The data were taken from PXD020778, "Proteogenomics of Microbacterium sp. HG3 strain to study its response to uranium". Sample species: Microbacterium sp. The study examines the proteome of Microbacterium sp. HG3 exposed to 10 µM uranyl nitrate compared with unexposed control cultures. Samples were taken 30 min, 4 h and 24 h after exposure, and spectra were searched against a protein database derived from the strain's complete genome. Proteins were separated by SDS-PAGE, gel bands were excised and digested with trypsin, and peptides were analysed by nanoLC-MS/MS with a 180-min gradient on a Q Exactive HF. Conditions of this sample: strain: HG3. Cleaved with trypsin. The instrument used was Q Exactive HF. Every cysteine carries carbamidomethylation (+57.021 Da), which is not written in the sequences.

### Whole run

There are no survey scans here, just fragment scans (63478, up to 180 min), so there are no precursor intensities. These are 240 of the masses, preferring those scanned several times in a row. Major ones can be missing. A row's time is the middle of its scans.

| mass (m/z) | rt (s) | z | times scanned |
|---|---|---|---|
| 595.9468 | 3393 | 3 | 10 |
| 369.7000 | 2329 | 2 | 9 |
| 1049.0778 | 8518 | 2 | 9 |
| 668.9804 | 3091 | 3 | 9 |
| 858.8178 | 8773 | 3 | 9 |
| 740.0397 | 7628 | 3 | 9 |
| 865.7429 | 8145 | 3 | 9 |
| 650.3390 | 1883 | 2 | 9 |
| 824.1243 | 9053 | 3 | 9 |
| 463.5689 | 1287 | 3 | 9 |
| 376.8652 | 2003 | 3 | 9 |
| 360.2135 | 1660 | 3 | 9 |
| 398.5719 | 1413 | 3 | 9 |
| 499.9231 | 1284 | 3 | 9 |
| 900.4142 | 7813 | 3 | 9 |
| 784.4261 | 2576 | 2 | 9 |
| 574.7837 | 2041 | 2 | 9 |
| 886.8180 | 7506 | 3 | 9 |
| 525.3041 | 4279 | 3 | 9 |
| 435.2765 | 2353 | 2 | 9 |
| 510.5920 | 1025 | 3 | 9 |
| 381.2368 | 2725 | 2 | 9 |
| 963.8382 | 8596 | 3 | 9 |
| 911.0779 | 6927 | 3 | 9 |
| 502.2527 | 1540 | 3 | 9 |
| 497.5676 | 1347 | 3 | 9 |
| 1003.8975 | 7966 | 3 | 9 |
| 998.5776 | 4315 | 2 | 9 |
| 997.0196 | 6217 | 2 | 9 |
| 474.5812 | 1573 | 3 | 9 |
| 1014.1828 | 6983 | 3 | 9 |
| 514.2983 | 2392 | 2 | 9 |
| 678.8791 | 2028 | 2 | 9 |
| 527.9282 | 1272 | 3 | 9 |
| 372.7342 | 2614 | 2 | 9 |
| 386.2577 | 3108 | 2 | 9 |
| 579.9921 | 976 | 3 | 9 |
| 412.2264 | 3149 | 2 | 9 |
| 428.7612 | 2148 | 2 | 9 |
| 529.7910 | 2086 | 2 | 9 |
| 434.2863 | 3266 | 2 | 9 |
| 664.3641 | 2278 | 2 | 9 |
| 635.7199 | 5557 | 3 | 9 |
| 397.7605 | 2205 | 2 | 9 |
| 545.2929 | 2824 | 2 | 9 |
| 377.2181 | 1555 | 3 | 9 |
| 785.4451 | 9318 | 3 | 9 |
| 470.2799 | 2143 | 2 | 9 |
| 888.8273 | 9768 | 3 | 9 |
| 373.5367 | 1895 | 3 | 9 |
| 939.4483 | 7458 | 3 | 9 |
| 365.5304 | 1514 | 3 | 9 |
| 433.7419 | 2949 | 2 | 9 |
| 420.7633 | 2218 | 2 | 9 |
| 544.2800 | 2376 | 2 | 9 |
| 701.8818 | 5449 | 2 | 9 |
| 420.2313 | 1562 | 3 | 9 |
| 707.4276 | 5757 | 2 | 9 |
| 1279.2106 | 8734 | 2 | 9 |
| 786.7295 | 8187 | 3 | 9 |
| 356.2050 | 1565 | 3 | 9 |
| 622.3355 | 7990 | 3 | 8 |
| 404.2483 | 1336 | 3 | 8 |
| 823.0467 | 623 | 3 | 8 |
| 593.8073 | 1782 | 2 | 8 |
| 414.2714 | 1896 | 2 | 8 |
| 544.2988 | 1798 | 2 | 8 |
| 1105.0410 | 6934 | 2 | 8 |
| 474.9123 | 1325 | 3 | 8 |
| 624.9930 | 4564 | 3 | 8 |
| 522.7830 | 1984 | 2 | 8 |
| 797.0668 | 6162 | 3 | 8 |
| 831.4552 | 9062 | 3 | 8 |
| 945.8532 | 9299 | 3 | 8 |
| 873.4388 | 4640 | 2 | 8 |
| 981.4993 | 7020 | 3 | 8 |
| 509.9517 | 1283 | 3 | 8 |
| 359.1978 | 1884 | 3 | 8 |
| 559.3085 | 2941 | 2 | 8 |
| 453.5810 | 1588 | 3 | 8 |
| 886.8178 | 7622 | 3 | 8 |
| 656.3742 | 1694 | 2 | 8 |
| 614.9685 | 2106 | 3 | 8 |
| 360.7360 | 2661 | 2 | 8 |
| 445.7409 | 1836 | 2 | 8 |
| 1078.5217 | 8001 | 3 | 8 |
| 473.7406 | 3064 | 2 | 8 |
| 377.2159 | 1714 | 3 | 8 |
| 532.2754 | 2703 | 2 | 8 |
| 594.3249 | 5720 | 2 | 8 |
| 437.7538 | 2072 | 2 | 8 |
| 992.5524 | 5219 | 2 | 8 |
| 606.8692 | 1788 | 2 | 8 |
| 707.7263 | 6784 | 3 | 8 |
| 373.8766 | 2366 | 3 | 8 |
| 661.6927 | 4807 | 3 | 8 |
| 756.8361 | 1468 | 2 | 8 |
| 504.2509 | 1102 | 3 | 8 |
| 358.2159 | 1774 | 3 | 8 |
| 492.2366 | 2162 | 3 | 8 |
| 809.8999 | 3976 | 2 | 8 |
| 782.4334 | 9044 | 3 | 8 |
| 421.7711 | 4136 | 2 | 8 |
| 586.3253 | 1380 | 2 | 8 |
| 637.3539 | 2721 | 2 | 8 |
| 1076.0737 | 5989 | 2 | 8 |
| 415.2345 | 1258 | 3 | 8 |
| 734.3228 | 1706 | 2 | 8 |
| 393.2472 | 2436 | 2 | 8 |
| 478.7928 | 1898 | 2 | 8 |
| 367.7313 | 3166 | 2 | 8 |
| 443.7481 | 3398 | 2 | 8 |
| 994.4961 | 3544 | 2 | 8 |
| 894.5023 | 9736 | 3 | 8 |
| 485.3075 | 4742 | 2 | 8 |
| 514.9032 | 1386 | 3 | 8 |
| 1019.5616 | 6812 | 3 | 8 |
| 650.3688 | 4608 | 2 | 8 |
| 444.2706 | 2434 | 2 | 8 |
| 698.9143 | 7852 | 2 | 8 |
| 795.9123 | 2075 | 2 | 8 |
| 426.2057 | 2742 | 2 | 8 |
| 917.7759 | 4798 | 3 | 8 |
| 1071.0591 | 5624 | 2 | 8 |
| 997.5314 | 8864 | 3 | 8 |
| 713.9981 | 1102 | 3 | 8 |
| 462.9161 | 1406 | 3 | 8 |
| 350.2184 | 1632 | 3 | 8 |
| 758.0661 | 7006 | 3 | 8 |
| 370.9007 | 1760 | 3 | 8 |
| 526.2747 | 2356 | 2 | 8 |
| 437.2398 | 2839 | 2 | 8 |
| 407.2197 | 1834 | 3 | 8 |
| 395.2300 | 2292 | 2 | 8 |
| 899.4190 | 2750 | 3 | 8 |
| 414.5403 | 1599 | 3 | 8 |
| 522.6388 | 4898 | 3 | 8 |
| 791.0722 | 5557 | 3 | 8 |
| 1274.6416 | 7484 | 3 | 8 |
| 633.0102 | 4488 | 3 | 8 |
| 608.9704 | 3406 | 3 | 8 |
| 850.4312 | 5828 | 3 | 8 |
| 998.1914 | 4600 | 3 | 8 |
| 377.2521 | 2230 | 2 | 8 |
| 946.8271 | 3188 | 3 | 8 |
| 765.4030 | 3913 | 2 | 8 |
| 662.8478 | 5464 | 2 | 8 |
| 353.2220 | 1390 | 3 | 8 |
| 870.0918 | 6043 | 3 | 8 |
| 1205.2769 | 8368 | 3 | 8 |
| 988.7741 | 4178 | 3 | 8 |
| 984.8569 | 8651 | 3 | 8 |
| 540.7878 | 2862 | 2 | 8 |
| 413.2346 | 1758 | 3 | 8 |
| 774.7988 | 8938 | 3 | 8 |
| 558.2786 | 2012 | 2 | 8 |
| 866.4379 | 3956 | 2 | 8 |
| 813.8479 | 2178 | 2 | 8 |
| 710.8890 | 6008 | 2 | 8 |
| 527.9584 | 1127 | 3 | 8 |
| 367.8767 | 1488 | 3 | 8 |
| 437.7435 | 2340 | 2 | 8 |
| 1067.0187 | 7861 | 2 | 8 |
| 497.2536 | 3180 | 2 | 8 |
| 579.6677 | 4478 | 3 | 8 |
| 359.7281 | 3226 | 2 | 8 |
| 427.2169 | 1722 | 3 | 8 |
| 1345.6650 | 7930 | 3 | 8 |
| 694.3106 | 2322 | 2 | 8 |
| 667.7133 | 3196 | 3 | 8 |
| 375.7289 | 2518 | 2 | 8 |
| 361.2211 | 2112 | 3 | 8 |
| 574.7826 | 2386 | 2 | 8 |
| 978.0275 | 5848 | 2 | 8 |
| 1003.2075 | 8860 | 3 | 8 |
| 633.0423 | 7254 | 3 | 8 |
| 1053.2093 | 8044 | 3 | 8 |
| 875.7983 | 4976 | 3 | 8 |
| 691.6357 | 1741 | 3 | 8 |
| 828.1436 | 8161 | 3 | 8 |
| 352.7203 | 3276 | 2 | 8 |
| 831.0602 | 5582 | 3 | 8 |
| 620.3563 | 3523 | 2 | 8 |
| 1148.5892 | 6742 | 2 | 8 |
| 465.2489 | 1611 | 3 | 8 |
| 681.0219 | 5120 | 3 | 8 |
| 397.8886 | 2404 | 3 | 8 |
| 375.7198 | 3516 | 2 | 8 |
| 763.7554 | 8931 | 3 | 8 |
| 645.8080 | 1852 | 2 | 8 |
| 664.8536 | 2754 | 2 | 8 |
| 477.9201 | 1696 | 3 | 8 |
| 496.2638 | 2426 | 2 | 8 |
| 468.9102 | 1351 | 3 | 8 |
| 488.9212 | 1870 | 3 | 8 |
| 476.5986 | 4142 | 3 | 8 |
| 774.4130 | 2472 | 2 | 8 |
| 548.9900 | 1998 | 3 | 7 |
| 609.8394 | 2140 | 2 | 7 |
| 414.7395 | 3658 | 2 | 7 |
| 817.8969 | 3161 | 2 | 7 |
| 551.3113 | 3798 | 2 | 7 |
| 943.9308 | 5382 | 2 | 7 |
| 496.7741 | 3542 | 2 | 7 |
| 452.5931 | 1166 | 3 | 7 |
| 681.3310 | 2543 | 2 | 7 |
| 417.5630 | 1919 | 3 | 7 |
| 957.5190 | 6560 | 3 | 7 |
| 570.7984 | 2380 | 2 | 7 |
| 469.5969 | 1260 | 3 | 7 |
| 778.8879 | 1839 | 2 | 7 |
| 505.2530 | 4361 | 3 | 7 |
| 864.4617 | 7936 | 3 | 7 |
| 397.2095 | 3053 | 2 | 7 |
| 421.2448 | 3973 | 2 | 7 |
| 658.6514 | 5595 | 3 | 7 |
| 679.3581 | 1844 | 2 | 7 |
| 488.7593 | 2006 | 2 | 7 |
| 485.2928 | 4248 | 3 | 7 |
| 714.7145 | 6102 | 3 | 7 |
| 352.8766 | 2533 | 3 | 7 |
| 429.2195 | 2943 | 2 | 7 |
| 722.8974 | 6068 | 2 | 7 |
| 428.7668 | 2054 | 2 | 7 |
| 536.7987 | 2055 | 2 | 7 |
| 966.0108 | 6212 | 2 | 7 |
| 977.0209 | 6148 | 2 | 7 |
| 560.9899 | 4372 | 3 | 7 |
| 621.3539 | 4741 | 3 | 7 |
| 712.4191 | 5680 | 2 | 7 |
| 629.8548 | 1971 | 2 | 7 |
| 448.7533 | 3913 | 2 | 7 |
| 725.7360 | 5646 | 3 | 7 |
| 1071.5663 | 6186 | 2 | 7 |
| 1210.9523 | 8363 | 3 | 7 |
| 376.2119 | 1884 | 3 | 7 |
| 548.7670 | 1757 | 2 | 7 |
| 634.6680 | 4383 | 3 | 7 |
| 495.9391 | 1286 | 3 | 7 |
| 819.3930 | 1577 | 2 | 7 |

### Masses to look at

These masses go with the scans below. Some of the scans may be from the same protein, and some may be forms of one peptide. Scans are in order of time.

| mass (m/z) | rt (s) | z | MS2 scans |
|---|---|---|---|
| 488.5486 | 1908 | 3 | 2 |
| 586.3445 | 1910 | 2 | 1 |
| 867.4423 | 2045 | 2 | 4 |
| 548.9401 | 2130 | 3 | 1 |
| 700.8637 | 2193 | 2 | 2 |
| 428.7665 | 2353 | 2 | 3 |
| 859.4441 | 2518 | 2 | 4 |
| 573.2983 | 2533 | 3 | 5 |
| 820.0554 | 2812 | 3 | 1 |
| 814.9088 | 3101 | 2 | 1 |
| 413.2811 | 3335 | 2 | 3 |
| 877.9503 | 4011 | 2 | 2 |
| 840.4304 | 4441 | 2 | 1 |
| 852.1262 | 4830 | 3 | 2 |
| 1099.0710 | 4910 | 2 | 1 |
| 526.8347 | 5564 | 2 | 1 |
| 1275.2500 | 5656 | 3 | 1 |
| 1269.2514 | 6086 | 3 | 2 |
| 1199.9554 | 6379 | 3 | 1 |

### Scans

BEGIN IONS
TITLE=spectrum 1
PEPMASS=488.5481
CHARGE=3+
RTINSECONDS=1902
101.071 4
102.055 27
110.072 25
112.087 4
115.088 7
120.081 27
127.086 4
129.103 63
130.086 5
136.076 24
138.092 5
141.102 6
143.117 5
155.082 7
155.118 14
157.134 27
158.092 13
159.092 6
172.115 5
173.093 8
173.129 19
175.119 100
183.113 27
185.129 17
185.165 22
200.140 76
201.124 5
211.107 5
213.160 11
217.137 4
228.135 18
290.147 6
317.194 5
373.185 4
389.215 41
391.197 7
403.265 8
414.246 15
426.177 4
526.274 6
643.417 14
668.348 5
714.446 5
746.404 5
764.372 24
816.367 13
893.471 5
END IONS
Ranked matches: no confident match

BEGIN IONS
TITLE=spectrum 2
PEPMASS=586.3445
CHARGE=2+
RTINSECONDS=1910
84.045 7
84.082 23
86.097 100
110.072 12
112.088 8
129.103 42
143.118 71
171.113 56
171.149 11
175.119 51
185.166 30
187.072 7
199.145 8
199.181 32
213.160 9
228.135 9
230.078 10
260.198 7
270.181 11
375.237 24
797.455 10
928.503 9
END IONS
Ranked matches:
1. IGVERIETVR (prob. 0.90)
Interpreted peaks:
- Imm-L/I, 86.097
- a2+, 143.118
- b2+, 171.113
- y1+, 175.119
- y3+, 375.237
- b3+, 270.181
- b7+, 797.455
- Imm-R-NH3, 112.088
- Imm-E-H2O, 84.045

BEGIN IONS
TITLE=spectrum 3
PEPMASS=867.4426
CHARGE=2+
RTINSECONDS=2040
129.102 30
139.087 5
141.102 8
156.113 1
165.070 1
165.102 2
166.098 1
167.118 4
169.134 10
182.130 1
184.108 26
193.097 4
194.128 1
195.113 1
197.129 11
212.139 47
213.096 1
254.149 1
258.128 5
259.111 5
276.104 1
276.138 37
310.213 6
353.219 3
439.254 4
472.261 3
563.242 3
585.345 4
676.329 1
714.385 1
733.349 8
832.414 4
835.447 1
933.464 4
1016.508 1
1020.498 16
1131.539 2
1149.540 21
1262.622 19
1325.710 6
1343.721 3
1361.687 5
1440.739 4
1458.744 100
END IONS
Ranked matches:
1. M[+15.9949]KPVIESTVGIRGTDD (prob. 0.99)
Interpreted peaks:
- y14+, 1458.744
- b2-CH4SO+, 212.139
- b2+, 276.138
- y11+, 1149.540
- y12+, 1262.622
- y10+, 1020.498
- internal PV, 197.129
- internal PV-CO, 169.134
- y7+, 733.349
- internal PVI, 310.213
- y13+, 1361.687
- b2-H2O+, 258.128
- b2-NH3+, 259.111
- y8+, 832.414
- y9+, 933.464
- b5+, 585.345
- y14-H2O+, 1440.739
- internal PVIE, 439.254
- y5+, 563.242
- b4+, 472.261
- parent-CH4SO++, 835.447
- y6+, 676.329
- b6+, 714.385

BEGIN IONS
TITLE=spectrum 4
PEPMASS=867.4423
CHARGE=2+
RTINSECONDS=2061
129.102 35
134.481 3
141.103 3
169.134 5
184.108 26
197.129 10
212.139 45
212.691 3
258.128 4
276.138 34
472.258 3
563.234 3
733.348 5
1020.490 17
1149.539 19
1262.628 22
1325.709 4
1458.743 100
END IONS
The same precursor as scan 3 and at about the same time. Shared peaks include scan 3's b2+, b4+, y7+, y10+, y11+, y12+ and y14+.
Ranked matches:
1. M[+15.9949]KPVIESTVGIRGTDD (prob. 0.90)
Interpreted peaks:
- y14+, 1458.743
- b2-CH4SO+, 212.139
- b2+, 276.138
- y12+, 1262.628
- y11+, 1149.539
- y10+, 1020.490
- internal PV, 197.129
- y7+, 733.348
- internal PV-CO, 169.134
- b2-H2O+, 258.128
- b4+, 472.258

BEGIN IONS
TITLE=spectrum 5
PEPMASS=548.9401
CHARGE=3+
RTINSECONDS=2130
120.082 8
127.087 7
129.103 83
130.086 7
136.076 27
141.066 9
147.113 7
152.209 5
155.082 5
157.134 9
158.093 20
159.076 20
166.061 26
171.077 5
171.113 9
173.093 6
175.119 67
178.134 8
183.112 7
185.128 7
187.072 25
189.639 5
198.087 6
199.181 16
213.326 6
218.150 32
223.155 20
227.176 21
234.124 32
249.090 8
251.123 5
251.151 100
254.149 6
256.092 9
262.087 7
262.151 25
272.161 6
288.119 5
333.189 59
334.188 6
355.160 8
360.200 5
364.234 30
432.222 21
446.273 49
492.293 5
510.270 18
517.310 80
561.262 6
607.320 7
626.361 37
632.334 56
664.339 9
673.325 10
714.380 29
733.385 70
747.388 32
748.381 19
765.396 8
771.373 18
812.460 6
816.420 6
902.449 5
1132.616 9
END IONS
Ranked matches:
1. LHLGADGTM[+15.9949]TDALASR (prob. 0.99)
Interpreted peaks:
- b2+, 251.151
- y5+, 517.310
- y7+, 733.385
- y1+, 175.119
- y3+, 333.189
- y6+, 632.334
- y4+, 446.273
- b3+, 364.234
- y2+, 262.151
- internal AD, 187.072
- a2+, 223.155
- internal GT, 159.076
- y1-NH3+, 158.093
- b7+, 664.339
- internal LG, 171.113
- internal AL-CO, 157.134
- internal GT-H2O, 141.066
- b8+, 765.396
- internal TM[+15.9949], 249.090
- b6+, 607.320
- internal AL, 185.128
- internal LAS, 272.161
- internal LAS-H2O, 254.149
- y8-CH4SO+, 816.420
- internal TDA, 288.119
- b5+, 492.293

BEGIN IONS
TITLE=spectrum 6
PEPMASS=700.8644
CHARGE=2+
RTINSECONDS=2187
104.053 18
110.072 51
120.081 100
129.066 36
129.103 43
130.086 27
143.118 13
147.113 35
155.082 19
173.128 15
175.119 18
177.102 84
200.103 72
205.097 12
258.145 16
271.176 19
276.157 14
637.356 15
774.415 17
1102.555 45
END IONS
Ranked matches:
1. AGAVDNVHTFIEK (prob. 0.99)
Interpreted peaks:
- Imm-F, 120.081
- b3+, 200.103
- Imm-H, 110.072
- y9+, 1102.555
- y1-H2O+, 129.103
- b2+, 129.066
- y1+, 147.113
- y1-NH3+, 130.086
- y6+, 774.415
- y2-H2O+, 258.145
- y5+, 637.356
- y2+, 276.157

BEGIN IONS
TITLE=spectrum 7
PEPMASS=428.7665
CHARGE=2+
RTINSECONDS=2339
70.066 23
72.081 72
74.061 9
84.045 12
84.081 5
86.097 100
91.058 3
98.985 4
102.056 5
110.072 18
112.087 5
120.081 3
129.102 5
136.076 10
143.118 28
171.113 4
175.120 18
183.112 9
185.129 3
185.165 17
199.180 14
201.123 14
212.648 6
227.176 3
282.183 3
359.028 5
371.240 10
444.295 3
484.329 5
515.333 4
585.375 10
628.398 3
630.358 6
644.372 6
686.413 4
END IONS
Ranked matches:
1. GLTTLPVR (prob. 0.99)
From: homocysteine desulfhydrase (PWF71_16945, A0AAJ5VB38, Microbacterium maritypicum)
Interpreted peaks:
- Imm-L/I, 86.097
- Imm-V, 72.081
- a2+, 143.118
- Imm-P, 70.066
- y1+, 175.120
- y3+, 371.240
- y5+, 585.375
- Imm-T, 74.061
- Imm-R-NH3, 112.087
- y4+, 484.329
- b2+, 171.113
- y6+, 686.413

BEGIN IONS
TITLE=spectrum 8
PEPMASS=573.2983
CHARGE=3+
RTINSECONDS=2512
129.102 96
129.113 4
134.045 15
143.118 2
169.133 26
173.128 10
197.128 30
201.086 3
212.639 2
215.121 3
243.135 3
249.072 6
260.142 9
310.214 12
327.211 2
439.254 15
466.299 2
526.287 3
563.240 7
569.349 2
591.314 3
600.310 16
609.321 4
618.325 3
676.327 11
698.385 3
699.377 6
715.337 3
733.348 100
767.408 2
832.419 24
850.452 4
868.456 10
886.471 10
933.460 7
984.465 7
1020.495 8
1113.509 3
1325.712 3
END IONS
Relative to scan 4, the neutral mass is about 16.00 Da lighter. The peaks in common include scan 4's y7+ and y10+. Shifted by that mass: that scan's b2+ to 260.142.
Ranked matches:
1. MKPVIESTVGIRGTDD (prob. 0.98)
Interpreted peaks:
- y7+, 733.348
- internal PV, 197.128
- internal PV-CO, 169.133
- y8+, 832.419
- internal PVIE, 439.254
- y1+, 134.045
- internal PVI, 310.214
- y6+, 676.327
- b8-H2O+, 868.456
- b8+, 886.471
- b2+, 260.142
- y10+, 1020.495
- y9+, 933.460
- y5+, 563.240
- y2+, 249.072
- Imm-R, 129.113
- internal IE, 243.135
- internal PVIES, 526.287
- y7-H2O+, 715.337
- b6+, 698.385
- b5+, 569.349
- b7-H2O+, 767.408

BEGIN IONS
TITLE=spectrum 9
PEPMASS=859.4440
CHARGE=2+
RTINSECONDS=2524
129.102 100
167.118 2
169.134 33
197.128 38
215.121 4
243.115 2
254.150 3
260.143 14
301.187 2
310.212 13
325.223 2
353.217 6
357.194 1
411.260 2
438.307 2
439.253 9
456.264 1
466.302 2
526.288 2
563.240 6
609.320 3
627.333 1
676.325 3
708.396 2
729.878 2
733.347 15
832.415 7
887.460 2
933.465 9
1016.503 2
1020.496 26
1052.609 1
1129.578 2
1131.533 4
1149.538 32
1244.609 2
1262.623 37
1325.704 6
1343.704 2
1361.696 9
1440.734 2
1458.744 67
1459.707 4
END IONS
The same neutral mass as scan 8, in a different charge state and at about the same time. The peaks in common include scan 8's b2+, y5+, y6+, y7+, y8+, y9+ and y10+.
Ranked matches:
1. MKPVIESTVGIRGTDD (prob. 0.99)
Interpreted peaks:
- y14+, 1458.744
- internal PV, 197.128
- y12+, 1262.623
- internal PV-CO, 169.134
- y11+, 1149.538
- y10+, 1020.496
- y7+, 733.347
- b2+, 260.143
- internal PVI, 310.212
- y9+, 933.465
- internal PVIE, 439.253
- y13+, 1361.696
- y8+, 832.415
- y5+, 563.240
- y11-H2O+, 1131.533
- y6+, 676.325
- b2-NH3+, 243.115
- internal PVIES, 526.288
- y14++, 729.878
- internal KPVI, 438.307
- internal KPV, 325.223
- y14-H2O+, 1440.734
- y12-H2O+, 1244.609
- internal PVIEST, 627.333
- b4+, 456.264
- b3+, 357.194

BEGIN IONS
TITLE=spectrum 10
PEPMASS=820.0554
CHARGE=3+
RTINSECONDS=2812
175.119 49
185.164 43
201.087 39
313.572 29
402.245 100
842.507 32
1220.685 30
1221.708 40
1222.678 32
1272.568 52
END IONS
Ranked matches:
1. AEAEADAERITDQAQRDADQVR (prob. 0.60)
2. anything else (prob. 0.40)
Interpreted peaks:
- y3+, 402.245
- b12+, 1272.568
- y1+, 175.119
- b2+, 201.087

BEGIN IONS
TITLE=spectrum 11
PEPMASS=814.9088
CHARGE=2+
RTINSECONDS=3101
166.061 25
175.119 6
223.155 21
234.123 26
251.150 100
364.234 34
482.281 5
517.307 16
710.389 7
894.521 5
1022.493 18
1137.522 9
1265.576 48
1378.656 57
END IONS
Compared with scan 5, this peptide measures about 16.00 Da lighter. The peaks in common include that scan's b2+, b3+, y1+ and y5+.
Ranked matches:
1. LHLGADGTMTDALASR (prob. 0.90)
Interpreted peaks:
- b2+, 251.150
- y14+, 1378.656
- y13+, 1265.576
- b3+, 364.234
- a2+, 223.155
- y10+, 1022.493
- y5+, 517.307
- y11+, 1137.522
- y1+, 175.119

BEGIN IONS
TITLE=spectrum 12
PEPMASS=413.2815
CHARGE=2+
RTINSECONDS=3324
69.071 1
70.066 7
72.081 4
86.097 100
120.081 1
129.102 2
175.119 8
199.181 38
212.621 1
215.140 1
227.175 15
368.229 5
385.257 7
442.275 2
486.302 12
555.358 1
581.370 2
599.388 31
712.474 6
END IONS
Ranked matches:
1. ILLTPLR (prob. 0.99)
Interpreted peaks:
- Imm-L/I, 86.097
- a2+, 199.181
- y5+, 599.388
- b2+, 227.175
- y4+, 486.302
- y1+, 175.119
- Imm-P, 70.066
- y3+, 385.257
- y6+, 712.474
- y3-NH3+, 368.229
- y5-H2O+, 581.370
- internal LT, 215.140

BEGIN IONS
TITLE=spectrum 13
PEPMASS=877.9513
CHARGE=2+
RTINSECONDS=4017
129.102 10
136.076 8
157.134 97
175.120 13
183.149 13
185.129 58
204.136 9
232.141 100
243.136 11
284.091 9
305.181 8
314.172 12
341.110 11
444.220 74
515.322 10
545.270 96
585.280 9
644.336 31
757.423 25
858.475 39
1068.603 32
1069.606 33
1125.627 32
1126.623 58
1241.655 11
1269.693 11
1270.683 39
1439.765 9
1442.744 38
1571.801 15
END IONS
Ranked matches:
1. AIEGDGSGPITLVTPDGR (prob. 0.99)
Interpreted peaks:
- y2+, 232.141
- a2+, 157.134
- y5+, 545.270
- y4+, 444.220
- b2+, 185.129
- y8+, 858.475
- y10+ 13C, 1069.606
- y10+, 1068.603
- y11+, 1125.627
- y6+, 644.336
- y7+, 757.423
- y1+, 175.120
- b3+, 314.172
- internal IE, 243.136
- y13+, 1269.693

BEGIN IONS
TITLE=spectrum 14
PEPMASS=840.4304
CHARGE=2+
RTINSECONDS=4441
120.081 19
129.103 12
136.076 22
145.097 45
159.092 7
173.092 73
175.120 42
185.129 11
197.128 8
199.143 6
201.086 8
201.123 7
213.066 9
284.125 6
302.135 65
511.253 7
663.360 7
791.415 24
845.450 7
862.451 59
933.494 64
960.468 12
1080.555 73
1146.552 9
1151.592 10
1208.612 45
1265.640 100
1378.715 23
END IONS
Ranked matches:
1. TAELGGAFAAQFNQVR (prob. 0.99)
From: IclR family transcriptional regulator (F6W70_15040, A0AAD3X234, Microbacterium maritypicum)
Interpreted peaks:
- y12+, 1265.640
- y9+, 1080.555
- b2+, 173.092
- b3+, 302.135
- y8+, 933.494
- y7+, 862.451
- a2+, 145.097
- y11+, 1208.612
- y1+, 175.120
- y6+, 791.415
- y13+, 1378.715
- Imm-F, 120.081
- y10+, 1151.592
- b12-H2O+, 1146.552
- internal AE, 201.086
- b6-H2O+, 511.253
- y5+, 663.360
- b3-H2O+, 284.125

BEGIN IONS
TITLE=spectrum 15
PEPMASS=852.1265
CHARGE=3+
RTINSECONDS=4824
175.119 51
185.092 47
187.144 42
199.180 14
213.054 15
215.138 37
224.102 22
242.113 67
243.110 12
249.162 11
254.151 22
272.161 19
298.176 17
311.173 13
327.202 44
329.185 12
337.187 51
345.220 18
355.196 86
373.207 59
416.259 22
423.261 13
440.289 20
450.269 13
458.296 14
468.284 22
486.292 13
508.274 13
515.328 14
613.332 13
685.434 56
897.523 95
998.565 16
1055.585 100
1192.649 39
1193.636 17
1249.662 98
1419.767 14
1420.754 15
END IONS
Ranked matches:
1. IGTTLYGSLGATGIGHGTPDAVVAGLR (prob. 0.99)
Interpreted peaks:
- y11+, 1055.585
- y13+, 1249.662
- y9+, 897.523
- b4-H2O+, 355.196
- b4+, 373.207
- y7+, 685.434
- y1+, 175.119
- internal VVAG, 327.202
- internal TL-CO, 187.144
- y12+, 1192.649
- internal TL, 215.138
- b3-H2O+, 254.151
- b5-H2O+, 468.284
- y4+, 416.259
- b3+, 272.161
- y3+, 345.220
- y10+, 998.565
- y15+, 1419.767
- y5+, 515.328
- a5+, 458.296
- b5+, 486.292

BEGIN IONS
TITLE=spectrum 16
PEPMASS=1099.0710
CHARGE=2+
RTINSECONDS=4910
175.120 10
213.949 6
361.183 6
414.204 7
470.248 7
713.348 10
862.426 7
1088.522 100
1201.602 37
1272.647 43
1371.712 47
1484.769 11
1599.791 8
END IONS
Ranked matches:
1. ILDQGADIVALPETTEAVGER (prob. 0.90)
From: Endonuclease/exonuclease/phosphatase family protein (F6W70_05580, A0AAD3ZZU5, Microbacterium maritypicum)
Interpreted peaks:
- y10+, 1088.522
- y13+, 1371.712
- y12+, 1272.647
- y11+, 1201.602
- b7+, 713.348
- y1+, 175.120
- y8+, 862.426
- y3+, 361.183

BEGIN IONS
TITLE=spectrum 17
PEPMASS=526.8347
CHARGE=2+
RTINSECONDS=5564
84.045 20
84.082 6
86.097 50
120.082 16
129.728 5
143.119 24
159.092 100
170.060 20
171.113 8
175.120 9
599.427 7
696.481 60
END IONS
Ranked matches:
1. AVWPLVVLR (prob. 0.99)
From: Aminotransferase (PWF71_11545, A0AAJ5SK74, Microbacterium maritypicum)
Interpreted peaks:
- Imm-W, 159.092
- y6+, 696.481
- Imm-L/I, 86.097
- a2+, 143.119
- y1+, 175.120
- b2+, 171.113
- y5+, 599.427

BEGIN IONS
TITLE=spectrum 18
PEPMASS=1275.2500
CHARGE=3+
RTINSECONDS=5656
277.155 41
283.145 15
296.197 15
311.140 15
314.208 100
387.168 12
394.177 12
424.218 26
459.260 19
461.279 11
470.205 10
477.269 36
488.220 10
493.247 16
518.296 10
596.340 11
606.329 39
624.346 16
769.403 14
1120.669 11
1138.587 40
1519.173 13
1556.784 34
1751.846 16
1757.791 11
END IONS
Ranked matches:
1. TVLYFYPAAM[+15.9949]TPGCTTEACDFRDSISSLQGAGYR picked at isotope +2 (prob. 0.55)
2. anything else (prob. 0.45)
Interpreted peaks:
- b3+, 314.208
- internal LY, 277.155
- y11+, 1138.587
- b5-H2O+, 606.329
- b4+, 477.269
- y14+, 1556.784
- b4-H2O+, 459.260
- b5+, 624.346
- b3-H2O+, 296.197
- internal YF-CO, 283.145
- internal YF, 311.140
- internal PAAM[+15.9949], 387.168
- internal PAAM[+15.9949]T, 488.220

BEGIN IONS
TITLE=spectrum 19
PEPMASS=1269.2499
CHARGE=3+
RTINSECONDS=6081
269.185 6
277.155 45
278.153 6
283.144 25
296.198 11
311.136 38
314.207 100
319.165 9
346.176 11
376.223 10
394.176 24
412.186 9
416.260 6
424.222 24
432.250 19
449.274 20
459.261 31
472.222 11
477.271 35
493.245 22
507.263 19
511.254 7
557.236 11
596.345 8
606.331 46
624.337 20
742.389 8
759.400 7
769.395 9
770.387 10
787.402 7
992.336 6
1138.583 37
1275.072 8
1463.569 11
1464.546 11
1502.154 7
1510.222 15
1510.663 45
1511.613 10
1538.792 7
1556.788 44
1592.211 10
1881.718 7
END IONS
Ranked matches:
1. TVLYFYPAAMTPGCTTEACDFRDSISSLQGAGYR (prob. 0.60)
2. anything else (prob. 0.40)
Interpreted peaks:
- b3+, 314.207
- b5-H2O+, 606.331
- internal LY, 277.155
- y14+, 1556.788
- internal YF, 311.136
- y11+, 1138.583
- b4+, 477.271
- b4-H2O+, 459.261
- internal YF-CO, 283.144
- internal LYF, 424.222
- b5+, 624.337
- a4+, 449.274
- internal PAAMT, 472.222
- b3-H2O+, 296.198
- y14-NH3++, 770.387
- internal VLY, 376.223
- b6-H2O+, 769.395
- a5+, 596.345
- b6+, 787.402

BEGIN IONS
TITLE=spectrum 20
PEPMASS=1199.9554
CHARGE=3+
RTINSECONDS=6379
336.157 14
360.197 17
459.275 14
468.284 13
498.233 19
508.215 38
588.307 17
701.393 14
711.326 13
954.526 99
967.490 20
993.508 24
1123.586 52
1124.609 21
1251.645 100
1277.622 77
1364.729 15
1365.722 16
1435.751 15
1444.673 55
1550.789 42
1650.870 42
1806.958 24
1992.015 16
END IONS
Ranked matches:
1. GTYGFKPELPAASGTEALGVVDALGAGVEHLEVGQR picked at isotope +2 (prob. 0.90)
Interpreted peaks:
- y12+, 1251.645
- y10+, 1123.586
- y15+, 1550.789
- b5-H2O+, 508.215
- b9+, 993.508
- y8+, 967.490
- y3+, 360.197
- y5+, 588.307
- y13+ 13C, 1365.722
- y13+, 1364.729
- y14+, 1435.751
- y6+, 701.393
- y4+, 459.275
- internal KPEL, 468.284

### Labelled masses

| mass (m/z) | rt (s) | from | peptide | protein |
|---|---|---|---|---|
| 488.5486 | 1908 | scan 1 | unassigned | - |
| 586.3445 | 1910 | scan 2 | IGVERIETVR | - |
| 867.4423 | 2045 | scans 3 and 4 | M[+15.9949]KPVIESTVGIRGTDD | - |
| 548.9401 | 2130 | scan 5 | LHLGADGTM[+15.9949]TDALASR | - |
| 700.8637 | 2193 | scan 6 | AGAVDNVHTFIEK | - |
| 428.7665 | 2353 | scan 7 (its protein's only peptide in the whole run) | GLTTLPVR | homocysteine desulfhydrase (A0AAJ5VB38) (rests on one peptide) |
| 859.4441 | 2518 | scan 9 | MKPVIESTVGIRGTDD | - |
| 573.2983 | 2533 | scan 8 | MKPVIESTVGIRGTDD | - |
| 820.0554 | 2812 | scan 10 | AEAEADAERITDQAQRDADQVR (uncertain) | - |
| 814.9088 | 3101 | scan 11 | LHLGADGTMTDALASR | - |
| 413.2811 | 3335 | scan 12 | ILLTPLR | - |
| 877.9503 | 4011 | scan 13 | AIEGDGSGPITLVTPDGR | - |
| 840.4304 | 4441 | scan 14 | TAELGGAFAAQFNQVR | IclR family transcriptional regulator (A0AAD3X234) |
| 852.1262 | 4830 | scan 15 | IGTTLYGSLGATGIGHGTPDAVVAGLR | - |
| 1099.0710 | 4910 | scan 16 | ILDQGADIVALPETTEAVGER | Endonuclease/exonuclease/phosphatase family protein (A0AAD3ZZU5) |
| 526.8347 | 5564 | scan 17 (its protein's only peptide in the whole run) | AVWPLVVLR | Aminotransferase (A0AAJ5SK74) (rests on one peptide) |
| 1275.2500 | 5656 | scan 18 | TVLYFYPAAM[+15.9949]TPGCTTEACDFRDSISSLQGAGYR picked at isotope +2 (uncertain) | - |
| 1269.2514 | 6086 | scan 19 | TVLYFYPAAMTPGCTTEACDFRDSISSLQGAGYR (uncertain) | - |
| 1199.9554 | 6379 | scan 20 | GTYGFKPELPAASGTEALGVVDALGAGVEHLEVGQR picked at isotope +2 | - |